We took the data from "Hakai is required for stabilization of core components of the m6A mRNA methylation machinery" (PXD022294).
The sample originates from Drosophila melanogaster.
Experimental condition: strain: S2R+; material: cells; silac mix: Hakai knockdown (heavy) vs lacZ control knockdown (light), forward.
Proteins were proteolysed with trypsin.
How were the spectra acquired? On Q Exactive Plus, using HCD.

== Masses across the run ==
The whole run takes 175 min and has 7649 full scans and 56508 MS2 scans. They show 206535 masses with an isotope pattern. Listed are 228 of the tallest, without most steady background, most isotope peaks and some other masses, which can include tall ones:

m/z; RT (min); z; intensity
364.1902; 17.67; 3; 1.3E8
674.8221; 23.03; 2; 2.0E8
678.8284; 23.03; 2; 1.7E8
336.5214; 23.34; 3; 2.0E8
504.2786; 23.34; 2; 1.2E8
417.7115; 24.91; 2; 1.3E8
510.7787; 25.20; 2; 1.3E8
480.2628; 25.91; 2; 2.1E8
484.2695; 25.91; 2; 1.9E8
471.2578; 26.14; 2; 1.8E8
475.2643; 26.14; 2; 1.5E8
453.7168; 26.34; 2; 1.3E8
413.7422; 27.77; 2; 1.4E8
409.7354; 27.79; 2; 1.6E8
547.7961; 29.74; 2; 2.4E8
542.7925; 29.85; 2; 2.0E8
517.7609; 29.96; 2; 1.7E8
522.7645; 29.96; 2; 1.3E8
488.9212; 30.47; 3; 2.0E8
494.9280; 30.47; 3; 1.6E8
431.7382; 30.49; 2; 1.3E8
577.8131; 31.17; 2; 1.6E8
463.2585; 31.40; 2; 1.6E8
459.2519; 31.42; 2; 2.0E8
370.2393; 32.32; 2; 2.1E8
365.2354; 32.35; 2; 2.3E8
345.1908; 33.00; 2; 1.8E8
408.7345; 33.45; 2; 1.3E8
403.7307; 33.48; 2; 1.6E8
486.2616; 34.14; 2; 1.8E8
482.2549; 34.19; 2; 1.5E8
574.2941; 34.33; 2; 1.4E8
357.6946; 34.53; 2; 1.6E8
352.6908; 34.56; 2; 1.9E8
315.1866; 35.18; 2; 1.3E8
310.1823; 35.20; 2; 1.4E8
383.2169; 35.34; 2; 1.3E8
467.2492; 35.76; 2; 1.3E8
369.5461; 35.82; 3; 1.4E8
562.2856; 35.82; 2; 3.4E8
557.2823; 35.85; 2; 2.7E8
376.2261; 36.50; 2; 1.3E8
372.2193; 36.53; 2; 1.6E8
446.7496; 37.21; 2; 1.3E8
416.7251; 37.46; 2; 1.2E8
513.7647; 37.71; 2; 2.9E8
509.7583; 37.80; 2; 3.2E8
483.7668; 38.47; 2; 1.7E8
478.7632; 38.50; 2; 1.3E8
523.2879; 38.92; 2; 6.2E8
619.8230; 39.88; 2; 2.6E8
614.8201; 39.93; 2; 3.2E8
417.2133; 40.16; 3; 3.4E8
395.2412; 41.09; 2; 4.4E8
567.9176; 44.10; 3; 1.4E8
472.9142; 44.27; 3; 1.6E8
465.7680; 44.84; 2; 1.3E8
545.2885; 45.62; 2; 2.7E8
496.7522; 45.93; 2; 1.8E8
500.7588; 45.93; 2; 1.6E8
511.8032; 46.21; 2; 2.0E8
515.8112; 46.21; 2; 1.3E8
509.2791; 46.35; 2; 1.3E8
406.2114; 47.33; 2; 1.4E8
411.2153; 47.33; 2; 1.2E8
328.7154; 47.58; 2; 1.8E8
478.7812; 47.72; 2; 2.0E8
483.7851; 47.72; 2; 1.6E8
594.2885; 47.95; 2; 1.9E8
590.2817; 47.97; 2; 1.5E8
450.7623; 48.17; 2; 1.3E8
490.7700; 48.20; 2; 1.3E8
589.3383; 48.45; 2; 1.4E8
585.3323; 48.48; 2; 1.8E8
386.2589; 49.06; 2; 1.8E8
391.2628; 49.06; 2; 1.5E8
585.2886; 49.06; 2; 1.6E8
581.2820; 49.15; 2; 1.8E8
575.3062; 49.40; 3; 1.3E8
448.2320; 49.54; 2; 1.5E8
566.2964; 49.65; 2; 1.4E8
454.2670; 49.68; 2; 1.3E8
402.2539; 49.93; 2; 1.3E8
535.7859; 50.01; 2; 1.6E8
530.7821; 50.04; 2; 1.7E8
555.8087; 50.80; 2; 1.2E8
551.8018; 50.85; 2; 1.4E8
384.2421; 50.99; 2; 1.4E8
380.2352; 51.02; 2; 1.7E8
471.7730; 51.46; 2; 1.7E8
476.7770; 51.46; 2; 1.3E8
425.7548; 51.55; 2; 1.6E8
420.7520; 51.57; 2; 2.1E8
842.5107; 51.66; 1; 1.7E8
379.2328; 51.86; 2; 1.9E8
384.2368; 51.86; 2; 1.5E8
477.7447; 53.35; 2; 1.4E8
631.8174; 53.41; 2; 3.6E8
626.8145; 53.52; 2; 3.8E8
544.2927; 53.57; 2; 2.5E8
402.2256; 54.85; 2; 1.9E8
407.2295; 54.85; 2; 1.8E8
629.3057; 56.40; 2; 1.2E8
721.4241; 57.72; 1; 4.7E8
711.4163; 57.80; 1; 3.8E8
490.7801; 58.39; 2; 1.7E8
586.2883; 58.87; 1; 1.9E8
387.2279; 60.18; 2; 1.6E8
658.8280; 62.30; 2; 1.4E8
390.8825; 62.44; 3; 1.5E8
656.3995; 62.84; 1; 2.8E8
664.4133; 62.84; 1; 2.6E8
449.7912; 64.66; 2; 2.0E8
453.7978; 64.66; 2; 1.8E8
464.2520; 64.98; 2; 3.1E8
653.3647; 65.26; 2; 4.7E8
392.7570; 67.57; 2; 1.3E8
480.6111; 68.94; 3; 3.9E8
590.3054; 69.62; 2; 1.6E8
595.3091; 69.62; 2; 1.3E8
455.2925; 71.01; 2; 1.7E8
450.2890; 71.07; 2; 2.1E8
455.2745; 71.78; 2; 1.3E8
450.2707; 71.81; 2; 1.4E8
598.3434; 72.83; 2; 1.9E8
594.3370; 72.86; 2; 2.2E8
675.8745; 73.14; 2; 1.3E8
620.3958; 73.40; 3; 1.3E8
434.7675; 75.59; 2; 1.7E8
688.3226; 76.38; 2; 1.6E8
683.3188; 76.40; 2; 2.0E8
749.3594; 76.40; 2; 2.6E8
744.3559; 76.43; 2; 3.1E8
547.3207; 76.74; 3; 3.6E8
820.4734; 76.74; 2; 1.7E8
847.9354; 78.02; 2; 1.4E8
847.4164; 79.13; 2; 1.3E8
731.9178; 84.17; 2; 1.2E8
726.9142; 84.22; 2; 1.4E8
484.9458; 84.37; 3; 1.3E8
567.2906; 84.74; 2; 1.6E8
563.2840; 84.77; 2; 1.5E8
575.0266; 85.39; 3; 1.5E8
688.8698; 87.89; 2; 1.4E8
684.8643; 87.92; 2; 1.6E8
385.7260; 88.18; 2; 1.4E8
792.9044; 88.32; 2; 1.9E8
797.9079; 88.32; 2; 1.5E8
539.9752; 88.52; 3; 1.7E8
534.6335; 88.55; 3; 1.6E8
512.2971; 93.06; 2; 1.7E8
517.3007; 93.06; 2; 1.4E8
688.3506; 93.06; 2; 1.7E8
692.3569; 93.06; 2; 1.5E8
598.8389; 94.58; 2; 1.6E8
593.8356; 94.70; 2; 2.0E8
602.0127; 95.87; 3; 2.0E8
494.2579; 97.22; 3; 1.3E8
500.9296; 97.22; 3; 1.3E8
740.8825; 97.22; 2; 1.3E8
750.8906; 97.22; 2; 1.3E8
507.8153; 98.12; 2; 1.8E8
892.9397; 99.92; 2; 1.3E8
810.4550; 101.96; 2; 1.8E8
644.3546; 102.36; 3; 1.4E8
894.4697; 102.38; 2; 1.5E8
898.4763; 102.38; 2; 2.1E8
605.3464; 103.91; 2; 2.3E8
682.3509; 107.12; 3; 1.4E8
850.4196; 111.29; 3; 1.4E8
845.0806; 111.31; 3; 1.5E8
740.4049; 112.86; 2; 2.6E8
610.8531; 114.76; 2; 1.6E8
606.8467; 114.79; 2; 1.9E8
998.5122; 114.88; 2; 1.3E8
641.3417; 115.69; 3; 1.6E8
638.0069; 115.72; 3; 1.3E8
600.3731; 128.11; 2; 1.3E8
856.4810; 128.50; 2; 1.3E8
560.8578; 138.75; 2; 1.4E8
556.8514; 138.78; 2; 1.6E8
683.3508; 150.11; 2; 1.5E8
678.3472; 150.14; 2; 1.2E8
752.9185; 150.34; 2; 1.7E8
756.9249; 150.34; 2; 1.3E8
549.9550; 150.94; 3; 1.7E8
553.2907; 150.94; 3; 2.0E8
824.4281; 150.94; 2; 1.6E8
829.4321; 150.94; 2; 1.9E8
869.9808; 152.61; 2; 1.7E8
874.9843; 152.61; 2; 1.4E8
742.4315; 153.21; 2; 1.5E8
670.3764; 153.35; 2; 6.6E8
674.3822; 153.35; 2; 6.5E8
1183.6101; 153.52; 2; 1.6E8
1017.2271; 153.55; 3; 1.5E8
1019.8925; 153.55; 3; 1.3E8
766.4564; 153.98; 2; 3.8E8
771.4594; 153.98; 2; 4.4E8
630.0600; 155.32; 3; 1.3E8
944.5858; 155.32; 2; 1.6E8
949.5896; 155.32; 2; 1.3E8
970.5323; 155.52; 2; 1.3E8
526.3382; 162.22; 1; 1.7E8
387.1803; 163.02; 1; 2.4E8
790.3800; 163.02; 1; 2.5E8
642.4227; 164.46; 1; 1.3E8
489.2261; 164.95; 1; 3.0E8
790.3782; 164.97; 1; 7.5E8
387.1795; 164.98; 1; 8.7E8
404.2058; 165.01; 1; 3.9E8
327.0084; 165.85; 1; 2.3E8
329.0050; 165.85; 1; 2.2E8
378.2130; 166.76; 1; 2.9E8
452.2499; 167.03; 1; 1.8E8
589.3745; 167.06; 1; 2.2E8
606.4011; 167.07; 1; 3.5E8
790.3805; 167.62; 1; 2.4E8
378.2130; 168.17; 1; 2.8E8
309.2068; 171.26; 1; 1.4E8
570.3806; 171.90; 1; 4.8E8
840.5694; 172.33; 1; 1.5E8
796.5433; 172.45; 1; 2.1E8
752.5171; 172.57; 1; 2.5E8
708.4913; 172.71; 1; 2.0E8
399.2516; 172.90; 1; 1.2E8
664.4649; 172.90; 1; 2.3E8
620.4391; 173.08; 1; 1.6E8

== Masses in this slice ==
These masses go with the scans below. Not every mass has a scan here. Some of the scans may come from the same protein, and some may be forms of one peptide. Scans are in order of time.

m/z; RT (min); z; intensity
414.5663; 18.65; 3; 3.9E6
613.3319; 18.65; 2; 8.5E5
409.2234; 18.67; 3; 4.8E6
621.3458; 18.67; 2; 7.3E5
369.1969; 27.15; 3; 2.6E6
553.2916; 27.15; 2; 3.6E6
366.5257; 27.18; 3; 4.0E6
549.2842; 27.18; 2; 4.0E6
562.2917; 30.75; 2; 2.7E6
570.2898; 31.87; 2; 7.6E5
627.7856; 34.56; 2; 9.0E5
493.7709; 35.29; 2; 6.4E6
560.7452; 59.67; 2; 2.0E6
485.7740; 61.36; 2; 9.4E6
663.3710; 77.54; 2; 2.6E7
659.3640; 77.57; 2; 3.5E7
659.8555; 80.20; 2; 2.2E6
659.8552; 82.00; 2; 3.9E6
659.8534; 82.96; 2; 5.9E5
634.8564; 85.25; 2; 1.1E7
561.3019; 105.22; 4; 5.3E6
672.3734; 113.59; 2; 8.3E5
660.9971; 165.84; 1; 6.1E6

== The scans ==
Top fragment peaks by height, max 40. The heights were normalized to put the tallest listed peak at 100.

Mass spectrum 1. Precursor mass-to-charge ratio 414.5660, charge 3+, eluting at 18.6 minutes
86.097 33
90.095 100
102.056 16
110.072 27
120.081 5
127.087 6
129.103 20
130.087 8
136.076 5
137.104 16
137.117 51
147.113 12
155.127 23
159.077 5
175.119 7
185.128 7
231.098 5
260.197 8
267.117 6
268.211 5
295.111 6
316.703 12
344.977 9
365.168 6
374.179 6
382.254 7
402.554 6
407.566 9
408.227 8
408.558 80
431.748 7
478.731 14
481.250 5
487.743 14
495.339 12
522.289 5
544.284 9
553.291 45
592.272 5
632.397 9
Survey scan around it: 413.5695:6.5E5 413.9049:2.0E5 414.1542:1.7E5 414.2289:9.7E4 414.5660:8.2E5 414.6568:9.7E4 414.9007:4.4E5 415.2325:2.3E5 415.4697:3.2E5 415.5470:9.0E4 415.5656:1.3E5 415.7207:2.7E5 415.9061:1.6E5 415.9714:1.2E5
Plausible peptides:
  K[Label:13C(6)15N(2)]GGETEHINLK[Label:13C(6)15N(2)]	secure
From: Small ubiquitin-related modifier (Sumo, O97102)
Assigned peaks:
precursor-H2O+++ 408.558
y1-H2O 137.117
y10++ 553.291
immonium L/I 86.097
immonium H 110.072
y1 155.127
immonium E 102.056
b9++ 487.743
y5++ 316.703
y4 495.339
b10++ 544.284
y5 632.397
y3 382.254
y7++ 431.748
b7++ 374.179
y2 268.211
internal-ET 231.098
b5 481.250

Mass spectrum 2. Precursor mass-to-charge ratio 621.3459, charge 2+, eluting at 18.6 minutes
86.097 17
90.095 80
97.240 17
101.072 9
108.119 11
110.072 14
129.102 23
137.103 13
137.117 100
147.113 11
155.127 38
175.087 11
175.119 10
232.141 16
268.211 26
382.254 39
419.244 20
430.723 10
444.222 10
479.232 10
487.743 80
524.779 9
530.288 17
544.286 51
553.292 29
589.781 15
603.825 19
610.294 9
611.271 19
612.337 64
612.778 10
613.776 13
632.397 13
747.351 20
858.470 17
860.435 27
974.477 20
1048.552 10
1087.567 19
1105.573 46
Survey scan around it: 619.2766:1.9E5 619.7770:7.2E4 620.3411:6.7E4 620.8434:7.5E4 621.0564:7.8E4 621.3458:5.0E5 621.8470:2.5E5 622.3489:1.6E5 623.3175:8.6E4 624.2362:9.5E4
The same neutral mass as scan 1, in a different charge state and at about the same time. Shared peaks include that scan's b9++, b10++, y1, y2, y3, y5 and y10++.
Plausible peptides:
  K[Label:13C(6)15N(2)]GGETEHINLK[Label:13C(6)15N(2)]	secure
From: Small ubiquitin-related modifier (Sumo, O97102)
Assigned peaks:
y1-H2O 137.117
b9++ 487.743
precursor-H2O++ 612.337
b10++ 544.286
y10 1105.573
y3 382.254
y1 155.127
y10++ 553.292
b8 860.435
y2 268.211
b9 974.477
b7 747.351
b10 1087.567
immonium L/I 86.097
immonium H 110.072
y5 632.397
y9 1048.552
b8++ 430.723
b9-NH3++ 479.232
y9++ 524.779
b6 610.294

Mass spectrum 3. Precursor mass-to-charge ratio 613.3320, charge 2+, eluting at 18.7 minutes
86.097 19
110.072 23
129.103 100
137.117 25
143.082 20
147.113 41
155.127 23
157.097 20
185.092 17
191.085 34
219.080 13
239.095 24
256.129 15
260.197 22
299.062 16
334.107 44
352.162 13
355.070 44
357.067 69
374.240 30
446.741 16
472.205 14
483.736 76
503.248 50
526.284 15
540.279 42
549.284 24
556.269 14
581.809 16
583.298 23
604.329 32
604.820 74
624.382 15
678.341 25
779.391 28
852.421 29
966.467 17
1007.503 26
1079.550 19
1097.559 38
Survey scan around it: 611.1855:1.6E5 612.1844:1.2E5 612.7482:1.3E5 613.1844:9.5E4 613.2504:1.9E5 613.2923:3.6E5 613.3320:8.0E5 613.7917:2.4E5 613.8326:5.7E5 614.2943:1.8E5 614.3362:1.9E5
Plausible peptides:
  KGGETEHINLK	secure
From: Small ubiquitin-related modifier (Sumo, O97102)
Assigned peaks:
y1-H2O 129.103
b9++ 483.736
precursor-NH3++ 604.820
b10++ 540.279
y1 147.113
y10 1097.559
precursor-H2O++ 604.329
y3 374.240
b8 852.421
y10++ 549.284
immonium H 110.072
y2 260.197
b10 1079.550
immonium L/I 86.097
b9 966.467
y5 624.382

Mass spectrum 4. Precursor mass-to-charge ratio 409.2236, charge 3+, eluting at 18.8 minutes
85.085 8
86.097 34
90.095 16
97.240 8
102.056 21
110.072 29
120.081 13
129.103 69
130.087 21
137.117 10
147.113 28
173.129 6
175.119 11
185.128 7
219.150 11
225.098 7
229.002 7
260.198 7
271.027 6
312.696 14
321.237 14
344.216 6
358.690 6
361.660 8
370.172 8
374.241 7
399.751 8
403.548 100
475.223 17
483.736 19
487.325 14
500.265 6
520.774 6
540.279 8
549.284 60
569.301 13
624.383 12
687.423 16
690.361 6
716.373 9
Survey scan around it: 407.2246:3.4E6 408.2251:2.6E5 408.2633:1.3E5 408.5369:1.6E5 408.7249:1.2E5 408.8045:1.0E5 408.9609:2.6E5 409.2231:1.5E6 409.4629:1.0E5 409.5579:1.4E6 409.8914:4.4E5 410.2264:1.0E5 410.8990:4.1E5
Same neutral mass as scan 3, in a different charge state and at about the same time. Shared peaks include scan 3's b9++, b10++, y1, y2, y3, y5 and y10++.
Plausible peptides:
  KGGETEHINLK	secure
From: Small ubiquitin-related modifier (Sumo, O97102)
Assigned peaks:
precursor-NH3+++ 403.548
y1-H2O 129.103
y10++ 549.284
immonium L/I 86.097
immonium H 110.072
y1 147.113
immonium E 102.056
y1-NH3 130.087
b9++ 483.736
b9-NH3++ 475.223
y5++ 312.696
y4 487.325
y5 624.383
b10++ 540.279
b7-NH3++ 361.660
b7++ 370.172
y3 374.241
y2 260.198
y9++ 520.774

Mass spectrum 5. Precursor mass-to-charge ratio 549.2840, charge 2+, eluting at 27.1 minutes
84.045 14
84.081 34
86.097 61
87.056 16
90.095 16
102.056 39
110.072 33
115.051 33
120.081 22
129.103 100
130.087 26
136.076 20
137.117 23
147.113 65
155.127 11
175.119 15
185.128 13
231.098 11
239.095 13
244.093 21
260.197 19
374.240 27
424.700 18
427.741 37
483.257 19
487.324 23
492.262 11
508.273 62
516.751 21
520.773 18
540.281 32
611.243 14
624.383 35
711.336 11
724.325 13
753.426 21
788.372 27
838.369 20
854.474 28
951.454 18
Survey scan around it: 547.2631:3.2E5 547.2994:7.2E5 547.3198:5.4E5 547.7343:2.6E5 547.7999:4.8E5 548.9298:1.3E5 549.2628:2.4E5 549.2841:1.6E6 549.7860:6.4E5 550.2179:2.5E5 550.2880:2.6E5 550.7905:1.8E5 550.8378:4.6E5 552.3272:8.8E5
Compared with scan 4, this peptide measures about 128.10 Da lighter. Shared peaks include scan 4's y1, y2, y3, y4, y5 and y9++.
Plausible peptides:
  GGETEHINLK	secure
From: Small ubiquitin-related modifier (Sumo, O97102)
Assigned peaks:
y1-H2O 129.103
y1 147.113
immonium L/I 86.097
immonium E 102.056
y7++ 427.741
y5 624.383
immonium K-NH3 84.081
immonium H 110.072
b2 115.051
precursor-H2O++ 540.281
y7 854.474
y3 374.240
y1-NH3 130.087
y4 487.324
y6 753.426
b3 244.093
b8 838.369
y2 260.197
y8-H2O++ 483.257
b9 951.454
y9++ 520.773
a2 87.056
immonium E-H2O 84.045
b6 611.243
b7 724.325
y8++ 492.262
internal-ET 231.098

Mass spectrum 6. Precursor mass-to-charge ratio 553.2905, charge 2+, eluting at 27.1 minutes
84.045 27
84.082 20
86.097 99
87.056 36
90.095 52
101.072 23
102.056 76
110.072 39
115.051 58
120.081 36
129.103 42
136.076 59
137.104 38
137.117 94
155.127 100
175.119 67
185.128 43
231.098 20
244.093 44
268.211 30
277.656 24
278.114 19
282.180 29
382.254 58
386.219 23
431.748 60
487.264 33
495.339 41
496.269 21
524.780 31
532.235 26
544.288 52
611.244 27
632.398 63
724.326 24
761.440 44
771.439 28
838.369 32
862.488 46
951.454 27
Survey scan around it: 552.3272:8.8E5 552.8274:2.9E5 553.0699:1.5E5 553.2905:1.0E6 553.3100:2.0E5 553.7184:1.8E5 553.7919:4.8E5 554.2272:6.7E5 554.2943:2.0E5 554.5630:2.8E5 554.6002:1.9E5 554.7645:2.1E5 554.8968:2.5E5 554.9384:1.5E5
Relative to scan 5, the neutral mass is about 8.01 Da heavier. The peaks in common include scan 5's b2, b3, b6, b7, b8 and b9. Moved by the same mass: scan 5's y1 to 155.127, y2 to 268.211, y3 to 382.254, y4 to 495.339, y5 to 632.398.
Plausible peptides:
  GGETEHINLK[Label:13C(6)15N(2)]	secure
From: Small ubiquitin-related modifier (Sumo, O97102)
Assigned peaks:
y1 155.127
immonium L/I 86.097
y1-H2O 137.117
immonium E 102.056
y5 632.398
y7++ 431.748
y3 382.254
b2 115.051
precursor-H2O++ 544.288
y7 862.488
y6 761.440
b3 244.093
y4 495.339
immonium H 110.072
a2 87.056
y8-H2O++ 487.264
b8 838.369
y9++ 524.780
y2 268.211
b6 611.244
immonium E-H2O 84.045
b9 951.454
b7 724.326
y8++ 496.269
internal-ET 231.098

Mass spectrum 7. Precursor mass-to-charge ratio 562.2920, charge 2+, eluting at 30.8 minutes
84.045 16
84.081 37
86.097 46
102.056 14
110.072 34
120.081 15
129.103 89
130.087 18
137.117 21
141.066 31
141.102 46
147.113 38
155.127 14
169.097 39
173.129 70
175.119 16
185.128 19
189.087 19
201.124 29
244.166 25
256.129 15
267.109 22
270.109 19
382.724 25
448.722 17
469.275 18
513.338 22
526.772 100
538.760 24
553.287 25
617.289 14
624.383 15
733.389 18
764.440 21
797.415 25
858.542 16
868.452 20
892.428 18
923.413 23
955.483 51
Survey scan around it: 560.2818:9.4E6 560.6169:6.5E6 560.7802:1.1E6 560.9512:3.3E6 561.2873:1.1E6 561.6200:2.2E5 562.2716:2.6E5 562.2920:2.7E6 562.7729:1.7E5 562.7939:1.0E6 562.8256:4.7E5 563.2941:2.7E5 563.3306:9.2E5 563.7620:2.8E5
Compared with scan 5, this peptide measures about 26.02 Da heavier. Recurring here: scan 5's y1 and y5. Shifted by that mass: that scan's b2 to 141.066, b3 to 270.109.
Plausible peptides:
  [Delta:H(2)C(2)]-GGETEHINLK	uncertain
From: Small ubiquitin-related modifier (Sumo, O97102), if the peptide is right
Assigned peaks:
y1-H2O 129.103
immonium L/I 86.097
y1 147.113
immonium K-NH3 84.081
immonium H 110.072
b2 141.066
precursor-H2O++ 553.287
b3 270.109
y1-NH3 130.087
b1 84.045
y5 624.383
immonium E 102.056

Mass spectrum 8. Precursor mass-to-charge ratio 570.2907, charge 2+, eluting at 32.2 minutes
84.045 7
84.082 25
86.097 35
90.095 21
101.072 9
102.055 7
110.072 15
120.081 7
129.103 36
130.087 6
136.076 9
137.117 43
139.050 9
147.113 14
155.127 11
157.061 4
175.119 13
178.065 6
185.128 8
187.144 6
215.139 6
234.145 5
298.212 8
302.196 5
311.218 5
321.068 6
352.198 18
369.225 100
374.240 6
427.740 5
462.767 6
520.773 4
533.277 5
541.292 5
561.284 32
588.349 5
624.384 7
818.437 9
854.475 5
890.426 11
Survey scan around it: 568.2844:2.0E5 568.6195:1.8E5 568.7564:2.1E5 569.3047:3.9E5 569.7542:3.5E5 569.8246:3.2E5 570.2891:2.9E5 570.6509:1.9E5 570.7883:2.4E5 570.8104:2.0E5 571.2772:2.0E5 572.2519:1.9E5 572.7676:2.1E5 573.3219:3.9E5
Relative to scan 5, the neutral mass is about 42.01 Da heavier. Recurring here: that scan's y1, y3, y5, y7, y7++ and y9++. Moved by the same mass: that scan's b2 to 157.061.
Plausible peptides:
  [Acetyl]-GGETEHINLK	favoured
From: Small ubiquitin-related modifier (Sumo, O97102), if the peptide is right
Assigned peaks:
y1-H2O 129.103
immonium L/I 86.097
precursor-H2O++ 561.284
immonium K-NH3 84.082
immonium H 110.072
y1 147.113
b2-H2O 139.050
immonium E-H2O 84.045
immonium E 102.055
y5 624.384
y1-NH3 130.087
y3 374.240
y7 854.475
y7++ 427.740
y9++ 520.773
b2 157.061

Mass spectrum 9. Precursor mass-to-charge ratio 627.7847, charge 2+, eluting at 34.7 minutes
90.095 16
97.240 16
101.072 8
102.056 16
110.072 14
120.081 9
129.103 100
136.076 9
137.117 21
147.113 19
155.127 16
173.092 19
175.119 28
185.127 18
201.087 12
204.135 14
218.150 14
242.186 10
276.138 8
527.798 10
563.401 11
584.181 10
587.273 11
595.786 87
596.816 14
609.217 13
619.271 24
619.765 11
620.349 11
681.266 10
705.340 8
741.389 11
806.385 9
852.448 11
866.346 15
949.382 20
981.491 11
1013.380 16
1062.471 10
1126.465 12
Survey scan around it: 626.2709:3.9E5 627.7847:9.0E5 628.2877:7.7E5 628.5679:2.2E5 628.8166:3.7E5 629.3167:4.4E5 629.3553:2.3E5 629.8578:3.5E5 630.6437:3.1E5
Plausible peptides:
  KLM[Oxidation]NAYC[Nethylmaleimide]DR	secure
From: Small ubiquitin-related modifier (Sumo, O97102)
Assigned peaks:
precursor-CH4SO++ 595.786
y1 175.119
precursor-NH3++ 619.271
y7-CH4SO 949.382
y7 1013.380
y6 866.346
y8 1126.465
y4 681.266
y8-CH4SO 1062.471
b2 242.186
immonium Y 136.076

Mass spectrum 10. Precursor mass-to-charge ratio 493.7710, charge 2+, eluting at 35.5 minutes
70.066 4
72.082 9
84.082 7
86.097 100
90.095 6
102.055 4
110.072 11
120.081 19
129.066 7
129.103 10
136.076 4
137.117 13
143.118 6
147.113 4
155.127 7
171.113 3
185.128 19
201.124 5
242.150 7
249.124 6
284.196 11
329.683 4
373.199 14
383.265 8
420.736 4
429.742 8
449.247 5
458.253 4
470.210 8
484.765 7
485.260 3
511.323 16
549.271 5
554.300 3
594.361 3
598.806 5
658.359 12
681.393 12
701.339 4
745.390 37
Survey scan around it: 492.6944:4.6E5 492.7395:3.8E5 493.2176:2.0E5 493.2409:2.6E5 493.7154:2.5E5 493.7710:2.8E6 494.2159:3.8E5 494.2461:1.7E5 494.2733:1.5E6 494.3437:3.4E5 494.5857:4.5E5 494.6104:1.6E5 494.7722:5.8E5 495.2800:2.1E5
Plausible peptides:
  AGLSM[Oxidation]QVVR[Label:13C(6)15N(4)]	secure
From: Small ubiquitin-related modifier (Sumo, O97102)
Assigned peaks:
immonium L/I 86.097
y6 745.390
y1 185.128
y4 511.323
y6++ 373.199
y5 658.359
y6-CH4SO 681.393
y2 284.196
immonium V 72.082
y3 383.265
y7++ 429.742
precursor-H2O++ 484.765
b2 129.066
b3 242.150
internal-GL-CO 143.118
y8-H2O++ 449.247
internal-LS 201.124
y8++ 458.253
y7-H2O++ 420.736
y5++ 329.683
y5-CH4SO 594.361
internal-GL 171.113
precursor-NH3++ 485.260

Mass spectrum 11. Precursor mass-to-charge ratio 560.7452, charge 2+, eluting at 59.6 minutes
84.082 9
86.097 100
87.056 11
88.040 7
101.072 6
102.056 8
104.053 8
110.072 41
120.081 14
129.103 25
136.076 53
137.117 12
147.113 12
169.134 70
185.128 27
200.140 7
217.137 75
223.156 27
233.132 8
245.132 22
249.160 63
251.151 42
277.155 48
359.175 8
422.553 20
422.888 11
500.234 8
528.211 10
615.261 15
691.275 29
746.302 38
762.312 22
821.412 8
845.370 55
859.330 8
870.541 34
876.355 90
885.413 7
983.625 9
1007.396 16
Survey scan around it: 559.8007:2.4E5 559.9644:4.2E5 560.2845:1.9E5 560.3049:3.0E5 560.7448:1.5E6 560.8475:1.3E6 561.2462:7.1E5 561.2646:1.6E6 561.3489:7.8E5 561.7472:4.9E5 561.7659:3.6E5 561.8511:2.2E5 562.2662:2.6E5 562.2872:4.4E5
Plausible peptides:
  LMNAYC[Nethylmaleimide]DR[Label:13C(6)15N(4)]	secure
From: Small ubiquitin-related modifier (Sumo, O97102)
Assigned peaks:
immonium L/I 86.097
y6 876.355
a2 217.137
immonium Y 136.076
y4 691.275
y1 185.128
y5 762.312
b2 245.132
y7 1007.396
immonium N 87.056
y3 528.211
immonium M 104.053
b3 359.175
y6-NH3 859.330
immonium D 88.040

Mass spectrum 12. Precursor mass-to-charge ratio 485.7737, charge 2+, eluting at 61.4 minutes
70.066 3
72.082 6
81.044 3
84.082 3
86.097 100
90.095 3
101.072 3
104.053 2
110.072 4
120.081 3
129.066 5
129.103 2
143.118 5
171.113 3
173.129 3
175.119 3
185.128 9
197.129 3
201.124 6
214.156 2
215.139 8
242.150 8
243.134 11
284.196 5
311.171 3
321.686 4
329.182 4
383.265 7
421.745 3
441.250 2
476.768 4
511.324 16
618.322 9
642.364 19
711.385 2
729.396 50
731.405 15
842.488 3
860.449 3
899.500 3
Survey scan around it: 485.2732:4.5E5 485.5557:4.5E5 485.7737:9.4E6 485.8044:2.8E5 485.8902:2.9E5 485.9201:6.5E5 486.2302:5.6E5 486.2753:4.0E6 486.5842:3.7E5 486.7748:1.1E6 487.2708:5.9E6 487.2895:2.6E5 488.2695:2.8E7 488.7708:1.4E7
Against scan 10, this peptide measures about 15.99 Da lighter. Shared peaks include that scan's b2, b3, y1, y2, y3 and y4. Shifted by that mass, divided by the ion's charge: scan 10's y5 to 642.364, y5++ to 321.686, y6 to 729.396, y7++ to 421.745.
Plausible peptides:
  AGLSMQVVR[Label:13C(6)15N(4)]	secure
From: Small ubiquitin-related modifier (Sumo, O97102)
Assigned peaks:
immonium L/I 86.097
y6 729.396
y5 642.364
y4 511.324
y1 185.128
b3 242.150
y3 383.265
internal-LS 201.124
immonium V 72.082
y2 284.196
b2 129.066
internal-GL-CO 143.118
b4 329.182
precursor-H2O++ 476.768
y5++ 321.686
internal-LS-CO 173.129
internal-GL 171.113
y7++ 421.745
y8 899.500
y7 842.488
a2 101.072
b4-H2O 311.171
a3 214.156
y8-H2O++ 441.250
y6-H2O 711.385
immonium M 104.053

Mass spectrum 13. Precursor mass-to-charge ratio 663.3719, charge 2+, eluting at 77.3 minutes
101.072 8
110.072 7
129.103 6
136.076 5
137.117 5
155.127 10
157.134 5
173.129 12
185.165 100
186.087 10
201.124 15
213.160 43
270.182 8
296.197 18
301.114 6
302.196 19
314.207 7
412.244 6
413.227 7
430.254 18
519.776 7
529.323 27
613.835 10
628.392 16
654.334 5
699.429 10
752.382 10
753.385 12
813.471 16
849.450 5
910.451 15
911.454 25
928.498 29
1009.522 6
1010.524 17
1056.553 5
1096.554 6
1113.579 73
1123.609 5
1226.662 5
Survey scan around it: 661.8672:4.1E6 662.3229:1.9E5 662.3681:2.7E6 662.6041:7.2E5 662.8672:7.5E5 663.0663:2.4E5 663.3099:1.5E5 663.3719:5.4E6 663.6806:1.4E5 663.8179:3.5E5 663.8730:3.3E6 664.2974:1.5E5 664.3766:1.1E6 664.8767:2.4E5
Plausible peptides:
  VLGQDNAVVQFK[Label:13C(6)15N(2)]	secure
From: Small ubiquitin-related modifier (Sumo, O97102)
Assigned peaks:
a2 185.165
y10 1113.579
b2 213.160
y8 928.498
y4 529.323
y2 302.196
y3 430.254
y7 813.471
y5 628.392
internal-GQ 186.087
y1 155.127
y6 699.429
y11++ 613.835
immonium Q 101.072
b3 270.182
y3-NH3 413.227
y9-H2O++ 519.776
y10-NH3 1096.554
y3-H2O 412.244
internal-GQD 301.114
y1-H2O 137.117
y11 1226.662
y9 1056.553

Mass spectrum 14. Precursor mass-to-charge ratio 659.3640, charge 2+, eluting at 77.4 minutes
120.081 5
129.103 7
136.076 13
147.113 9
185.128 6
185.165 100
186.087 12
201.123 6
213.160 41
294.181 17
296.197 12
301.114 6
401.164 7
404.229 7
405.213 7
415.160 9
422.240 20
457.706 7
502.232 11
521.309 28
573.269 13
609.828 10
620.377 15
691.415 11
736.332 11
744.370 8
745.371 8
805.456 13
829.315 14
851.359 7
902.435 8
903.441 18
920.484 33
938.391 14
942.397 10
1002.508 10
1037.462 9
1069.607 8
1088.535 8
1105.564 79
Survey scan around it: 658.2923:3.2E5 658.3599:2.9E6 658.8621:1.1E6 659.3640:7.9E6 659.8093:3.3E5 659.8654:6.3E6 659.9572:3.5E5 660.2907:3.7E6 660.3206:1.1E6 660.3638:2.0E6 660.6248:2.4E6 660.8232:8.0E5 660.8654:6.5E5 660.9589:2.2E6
Compared with scan 13, this peptide measures about 8.02 Da lighter. Recurring here: scan 13's b2. Moved by the same mass: that scan's y1 to 147.113, y2 to 294.181, y3 to 422.240, y4 to 521.309, y5 to 620.377.
Plausible peptides:
  VLGQDNAVVQFK	secure
From: Small ubiquitin-related modifier (Sumo, O97102)
Assigned peaks:
a2 185.165
y10 1105.564
b2 213.160
y8 920.484
y4 521.309
y3 422.240
y2 294.181
y5 620.377
y7 805.456
internal-GQ 186.087
y6 691.415
y11++ 609.828
internal-GQDN 415.160
y1 147.113
y10-NH3 1088.535
y3-H2O 404.229
y3-NH3 405.213
y1-H2O 129.103
internal-GQD 301.114
immonium F 120.081

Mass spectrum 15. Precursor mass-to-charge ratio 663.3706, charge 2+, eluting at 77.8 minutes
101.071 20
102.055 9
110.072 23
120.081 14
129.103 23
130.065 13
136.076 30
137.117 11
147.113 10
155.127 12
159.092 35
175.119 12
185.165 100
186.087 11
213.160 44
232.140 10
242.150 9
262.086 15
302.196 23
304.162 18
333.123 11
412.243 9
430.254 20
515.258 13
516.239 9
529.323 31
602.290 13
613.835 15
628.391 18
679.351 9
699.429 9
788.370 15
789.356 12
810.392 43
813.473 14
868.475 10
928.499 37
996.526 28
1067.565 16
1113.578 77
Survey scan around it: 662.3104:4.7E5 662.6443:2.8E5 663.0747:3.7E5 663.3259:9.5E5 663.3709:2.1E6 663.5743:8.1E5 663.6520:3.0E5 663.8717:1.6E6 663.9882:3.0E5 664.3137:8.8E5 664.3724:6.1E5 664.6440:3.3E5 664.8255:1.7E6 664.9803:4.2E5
Same precursor as scan 13 and at about the same time. The peaks in common include scan 13's y3, y4, y5, y6, y7, y8, y10 and y11++.
Plausible peptides:
  VLGQDNAVVQFK[Label:13C(6)15N(2)]	secure
From: Small ubiquitin-related modifier (Sumo, O97102)
Assigned peaks:
a2 185.165
y10 1113.578
b2 213.160
y8 928.499
y4 529.323
y2 302.196
immonium Q 101.071
y3 430.254
y5 628.391
y11++ 613.835
y7 813.473
immonium F 120.081
y1 155.127
y1-H2O 137.117
internal-GQ 186.087
y6 699.429
y3-H2O 412.243

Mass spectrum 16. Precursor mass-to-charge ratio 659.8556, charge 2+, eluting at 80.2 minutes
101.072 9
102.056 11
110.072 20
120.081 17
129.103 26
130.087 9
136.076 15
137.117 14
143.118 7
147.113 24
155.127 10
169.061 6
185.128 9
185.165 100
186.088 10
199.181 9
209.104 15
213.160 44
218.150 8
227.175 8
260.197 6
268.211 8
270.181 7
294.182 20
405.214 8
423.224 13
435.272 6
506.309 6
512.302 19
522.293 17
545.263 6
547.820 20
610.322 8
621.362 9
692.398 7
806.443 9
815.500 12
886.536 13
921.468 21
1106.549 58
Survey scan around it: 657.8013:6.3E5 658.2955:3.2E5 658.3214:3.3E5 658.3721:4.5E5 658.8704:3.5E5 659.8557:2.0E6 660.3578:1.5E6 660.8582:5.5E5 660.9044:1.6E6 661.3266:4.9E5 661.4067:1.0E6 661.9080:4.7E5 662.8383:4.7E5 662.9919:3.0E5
Compared with scan 14, this peptide measures about 0.98 Da heavier. Recurring here: scan 14's b2, y1 and y2. Moved by the same mass: that scan's y3 to 423.224, y4 to 522.293, y5 to 621.362, y6 to 692.398, y7 to 806.443.
Plausible peptides:
  VLGQDNAVVQ[Deamidated]FK	secure
From: Small ubiquitin-related modifier (Sumo, O97102)
Assigned peaks:
a2 185.165
y10 1106.549
b2 213.160
y1-H2O 129.103
y1 147.113
y8 921.468
y2 294.182
y4 522.293
immonium F 120.081
y3 423.224
internal-GQ 186.088
y5 621.362
y1-NH3 130.087
immonium Q 101.072
y7 806.443
y11++ 610.322
y3-H2O 405.214
b3 270.181
y6 692.398
y10-NH3++ 545.263

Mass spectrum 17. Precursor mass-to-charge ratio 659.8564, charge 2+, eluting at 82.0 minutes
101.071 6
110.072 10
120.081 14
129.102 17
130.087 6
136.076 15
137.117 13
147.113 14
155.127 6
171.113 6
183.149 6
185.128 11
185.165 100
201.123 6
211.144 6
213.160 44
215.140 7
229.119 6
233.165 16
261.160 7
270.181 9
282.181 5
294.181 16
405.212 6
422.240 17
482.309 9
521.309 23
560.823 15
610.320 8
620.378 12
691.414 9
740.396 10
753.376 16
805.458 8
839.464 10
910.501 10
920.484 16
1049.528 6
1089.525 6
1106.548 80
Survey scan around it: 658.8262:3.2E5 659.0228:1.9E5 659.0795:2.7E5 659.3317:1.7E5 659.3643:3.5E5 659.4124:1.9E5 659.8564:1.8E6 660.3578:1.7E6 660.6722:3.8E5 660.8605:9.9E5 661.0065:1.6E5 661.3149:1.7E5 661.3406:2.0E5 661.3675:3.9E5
Same precursor as scan 16, but 2 min later. A modification may sit on another residue here, which would move the fragments between the two sites. Shared peaks include that scan's b2, b3, y1, y2, y10 and y11++.
Plausible peptides:
  VLGQ[Deamidated]DNAVVQFK	secure
From: Small ubiquitin-related modifier (Sumo, O97102)
Assigned peaks:
a2 185.165
y10 1106.548
b2 213.160
y4 521.309
y1-H2O 129.102
y3 422.240
y8 920.484
y2 294.181
y1 147.113
immonium F 120.081
y5 620.378
b3 270.181
y6 691.414
y11++ 610.320
y7 805.458
y3-NH3 405.212
internal-LG 171.113
y1-NH3 130.087
immonium Q 101.071
y9 1049.528
y10-NH3 1089.525

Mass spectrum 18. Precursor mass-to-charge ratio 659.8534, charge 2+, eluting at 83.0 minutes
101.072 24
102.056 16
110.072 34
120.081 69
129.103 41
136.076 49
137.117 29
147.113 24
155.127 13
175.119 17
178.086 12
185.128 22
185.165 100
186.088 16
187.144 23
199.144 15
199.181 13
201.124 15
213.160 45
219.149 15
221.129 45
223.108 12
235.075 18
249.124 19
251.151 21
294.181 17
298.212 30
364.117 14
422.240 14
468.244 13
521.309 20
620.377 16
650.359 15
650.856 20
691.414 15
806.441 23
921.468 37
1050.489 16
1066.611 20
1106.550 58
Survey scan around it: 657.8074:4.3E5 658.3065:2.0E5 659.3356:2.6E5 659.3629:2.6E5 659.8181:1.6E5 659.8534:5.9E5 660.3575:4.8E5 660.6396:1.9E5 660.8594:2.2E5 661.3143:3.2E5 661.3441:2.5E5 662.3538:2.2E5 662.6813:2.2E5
The same precursor as scan 16, but 3 min later. A modification may sit on another residue here, which would move the fragments between the two sites. Recurring here: scan 16's b2, y1, y2, y7, y8 and y10.
Plausible peptides:
  VLGQDN[Deamidated]AVVQFK	secure
From: Small ubiquitin-related modifier (Sumo, O97102)
Assigned peaks:
a2 185.165
immonium F 120.081
y10 1106.550
b2 213.160
y1-H2O 129.103
y8 921.468
immonium Q 101.072
y1 147.113
y7 806.441
precursor-H2O++ 650.856
y4 521.309
y2 294.181
internal-GQ 186.088
y5 620.377
internal-VV 199.144
y6 691.414
y3 422.240

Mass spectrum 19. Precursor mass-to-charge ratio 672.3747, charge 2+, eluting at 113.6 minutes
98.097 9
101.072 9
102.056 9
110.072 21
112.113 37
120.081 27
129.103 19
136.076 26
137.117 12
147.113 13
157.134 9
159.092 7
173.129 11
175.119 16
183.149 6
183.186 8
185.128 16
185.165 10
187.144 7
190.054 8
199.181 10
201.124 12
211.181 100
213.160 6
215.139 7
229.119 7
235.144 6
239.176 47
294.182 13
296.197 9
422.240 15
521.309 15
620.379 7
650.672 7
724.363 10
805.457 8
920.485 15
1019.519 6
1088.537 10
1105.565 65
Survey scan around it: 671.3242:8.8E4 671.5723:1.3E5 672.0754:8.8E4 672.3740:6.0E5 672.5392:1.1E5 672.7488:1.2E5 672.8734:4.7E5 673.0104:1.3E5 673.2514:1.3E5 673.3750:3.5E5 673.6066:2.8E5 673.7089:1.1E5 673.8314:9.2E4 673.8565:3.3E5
Against scan 14, the neutral mass is about 26.02 Da heavier. Recurring here: that scan's y1, y2, y3, y4, y5, y7, y8 and y10. Shifted by that mass: that scan's b2 to 239.176.
Plausible peptides:
  [Delta:H(2)C(2)]-VLGQDNAVVQFK	favoured
From: Small ubiquitin-related modifier (Sumo, O97102), if the peptide is right
Assigned peaks:
a2 211.181
y10 1105.565
b2 239.176
immonium F 120.081
y1-H2O 129.103
y8 920.485
y4 521.309
y3 422.240
y1 147.113
y2 294.182
b7 724.363
y10-NH3 1088.537
a1 98.097
b3 296.197
immonium Q 101.072
y7 805.457
y5 620.379

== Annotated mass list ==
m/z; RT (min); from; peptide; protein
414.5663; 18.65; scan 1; K[Label:13C(6)15N(2)]GGETEHINLK[Label:13C(6)15N(2)]; Sumo
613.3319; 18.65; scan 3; KGGETEHINLK; Sumo
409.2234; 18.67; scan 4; KGGETEHINLK; Sumo
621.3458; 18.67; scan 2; K[Label:13C(6)15N(2)]GGETEHINLK[Label:13C(6)15N(2)]; Sumo
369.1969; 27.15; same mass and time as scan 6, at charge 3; GGETEHINLK[Label:13C(6)15N(2)]; Sumo
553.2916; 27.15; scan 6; GGETEHINLK[Label:13C(6)15N(2)]; Sumo
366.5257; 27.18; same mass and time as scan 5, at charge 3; GGETEHINLK; Sumo
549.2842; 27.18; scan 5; GGETEHINLK; Sumo
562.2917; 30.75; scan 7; [Delta:H(2)C(2)]-GGETEHINLK (uncertain); Sumo, if the peptide is right
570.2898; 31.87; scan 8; [Acetyl]-GGETEHINLK (uncertain); Sumo, if the peptide is right
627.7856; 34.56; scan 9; KLM[Oxidation]NAYC[Nethylmaleimide]DR; Sumo
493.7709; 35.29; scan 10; AGLSM[Oxidation]QVVR[Label:13C(6)15N(4)]; Sumo
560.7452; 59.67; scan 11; LMNAYC[Nethylmaleimide]DR[Label:13C(6)15N(4)]; Sumo
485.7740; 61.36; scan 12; AGLSMQVVR[Label:13C(6)15N(4)]; Sumo
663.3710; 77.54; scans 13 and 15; VLGQDNAVVQFK[Label:13C(6)15N(2)]; Sumo
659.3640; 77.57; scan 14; VLGQDNAVVQFK; Sumo
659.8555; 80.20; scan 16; VLGQDNAVVQ[Deamidated]FK; Sumo
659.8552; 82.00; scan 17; VLGQ[Deamidated]DNAVVQFK; Sumo
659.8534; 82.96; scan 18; VLGQDN[Deamidated]AVVQFK; Sumo
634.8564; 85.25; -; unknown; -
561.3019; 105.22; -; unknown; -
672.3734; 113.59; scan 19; [Delta:H(2)C(2)]-VLGQDNAVVQFK (uncertain); Sumo, if the peptide is right
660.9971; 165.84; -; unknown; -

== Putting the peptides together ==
- Scans 1, 2, 3, 4, 5, 6, 9, 10, 11, 12, 13, 14, 15, 16, 17 and 18: 6 peptides of Small ubiquitin-related modifier (Sumo, O97102). These scans cover residues 6-28 and 37-54 of its 90 residues. Scans 7, 8 and 19 may belong here too.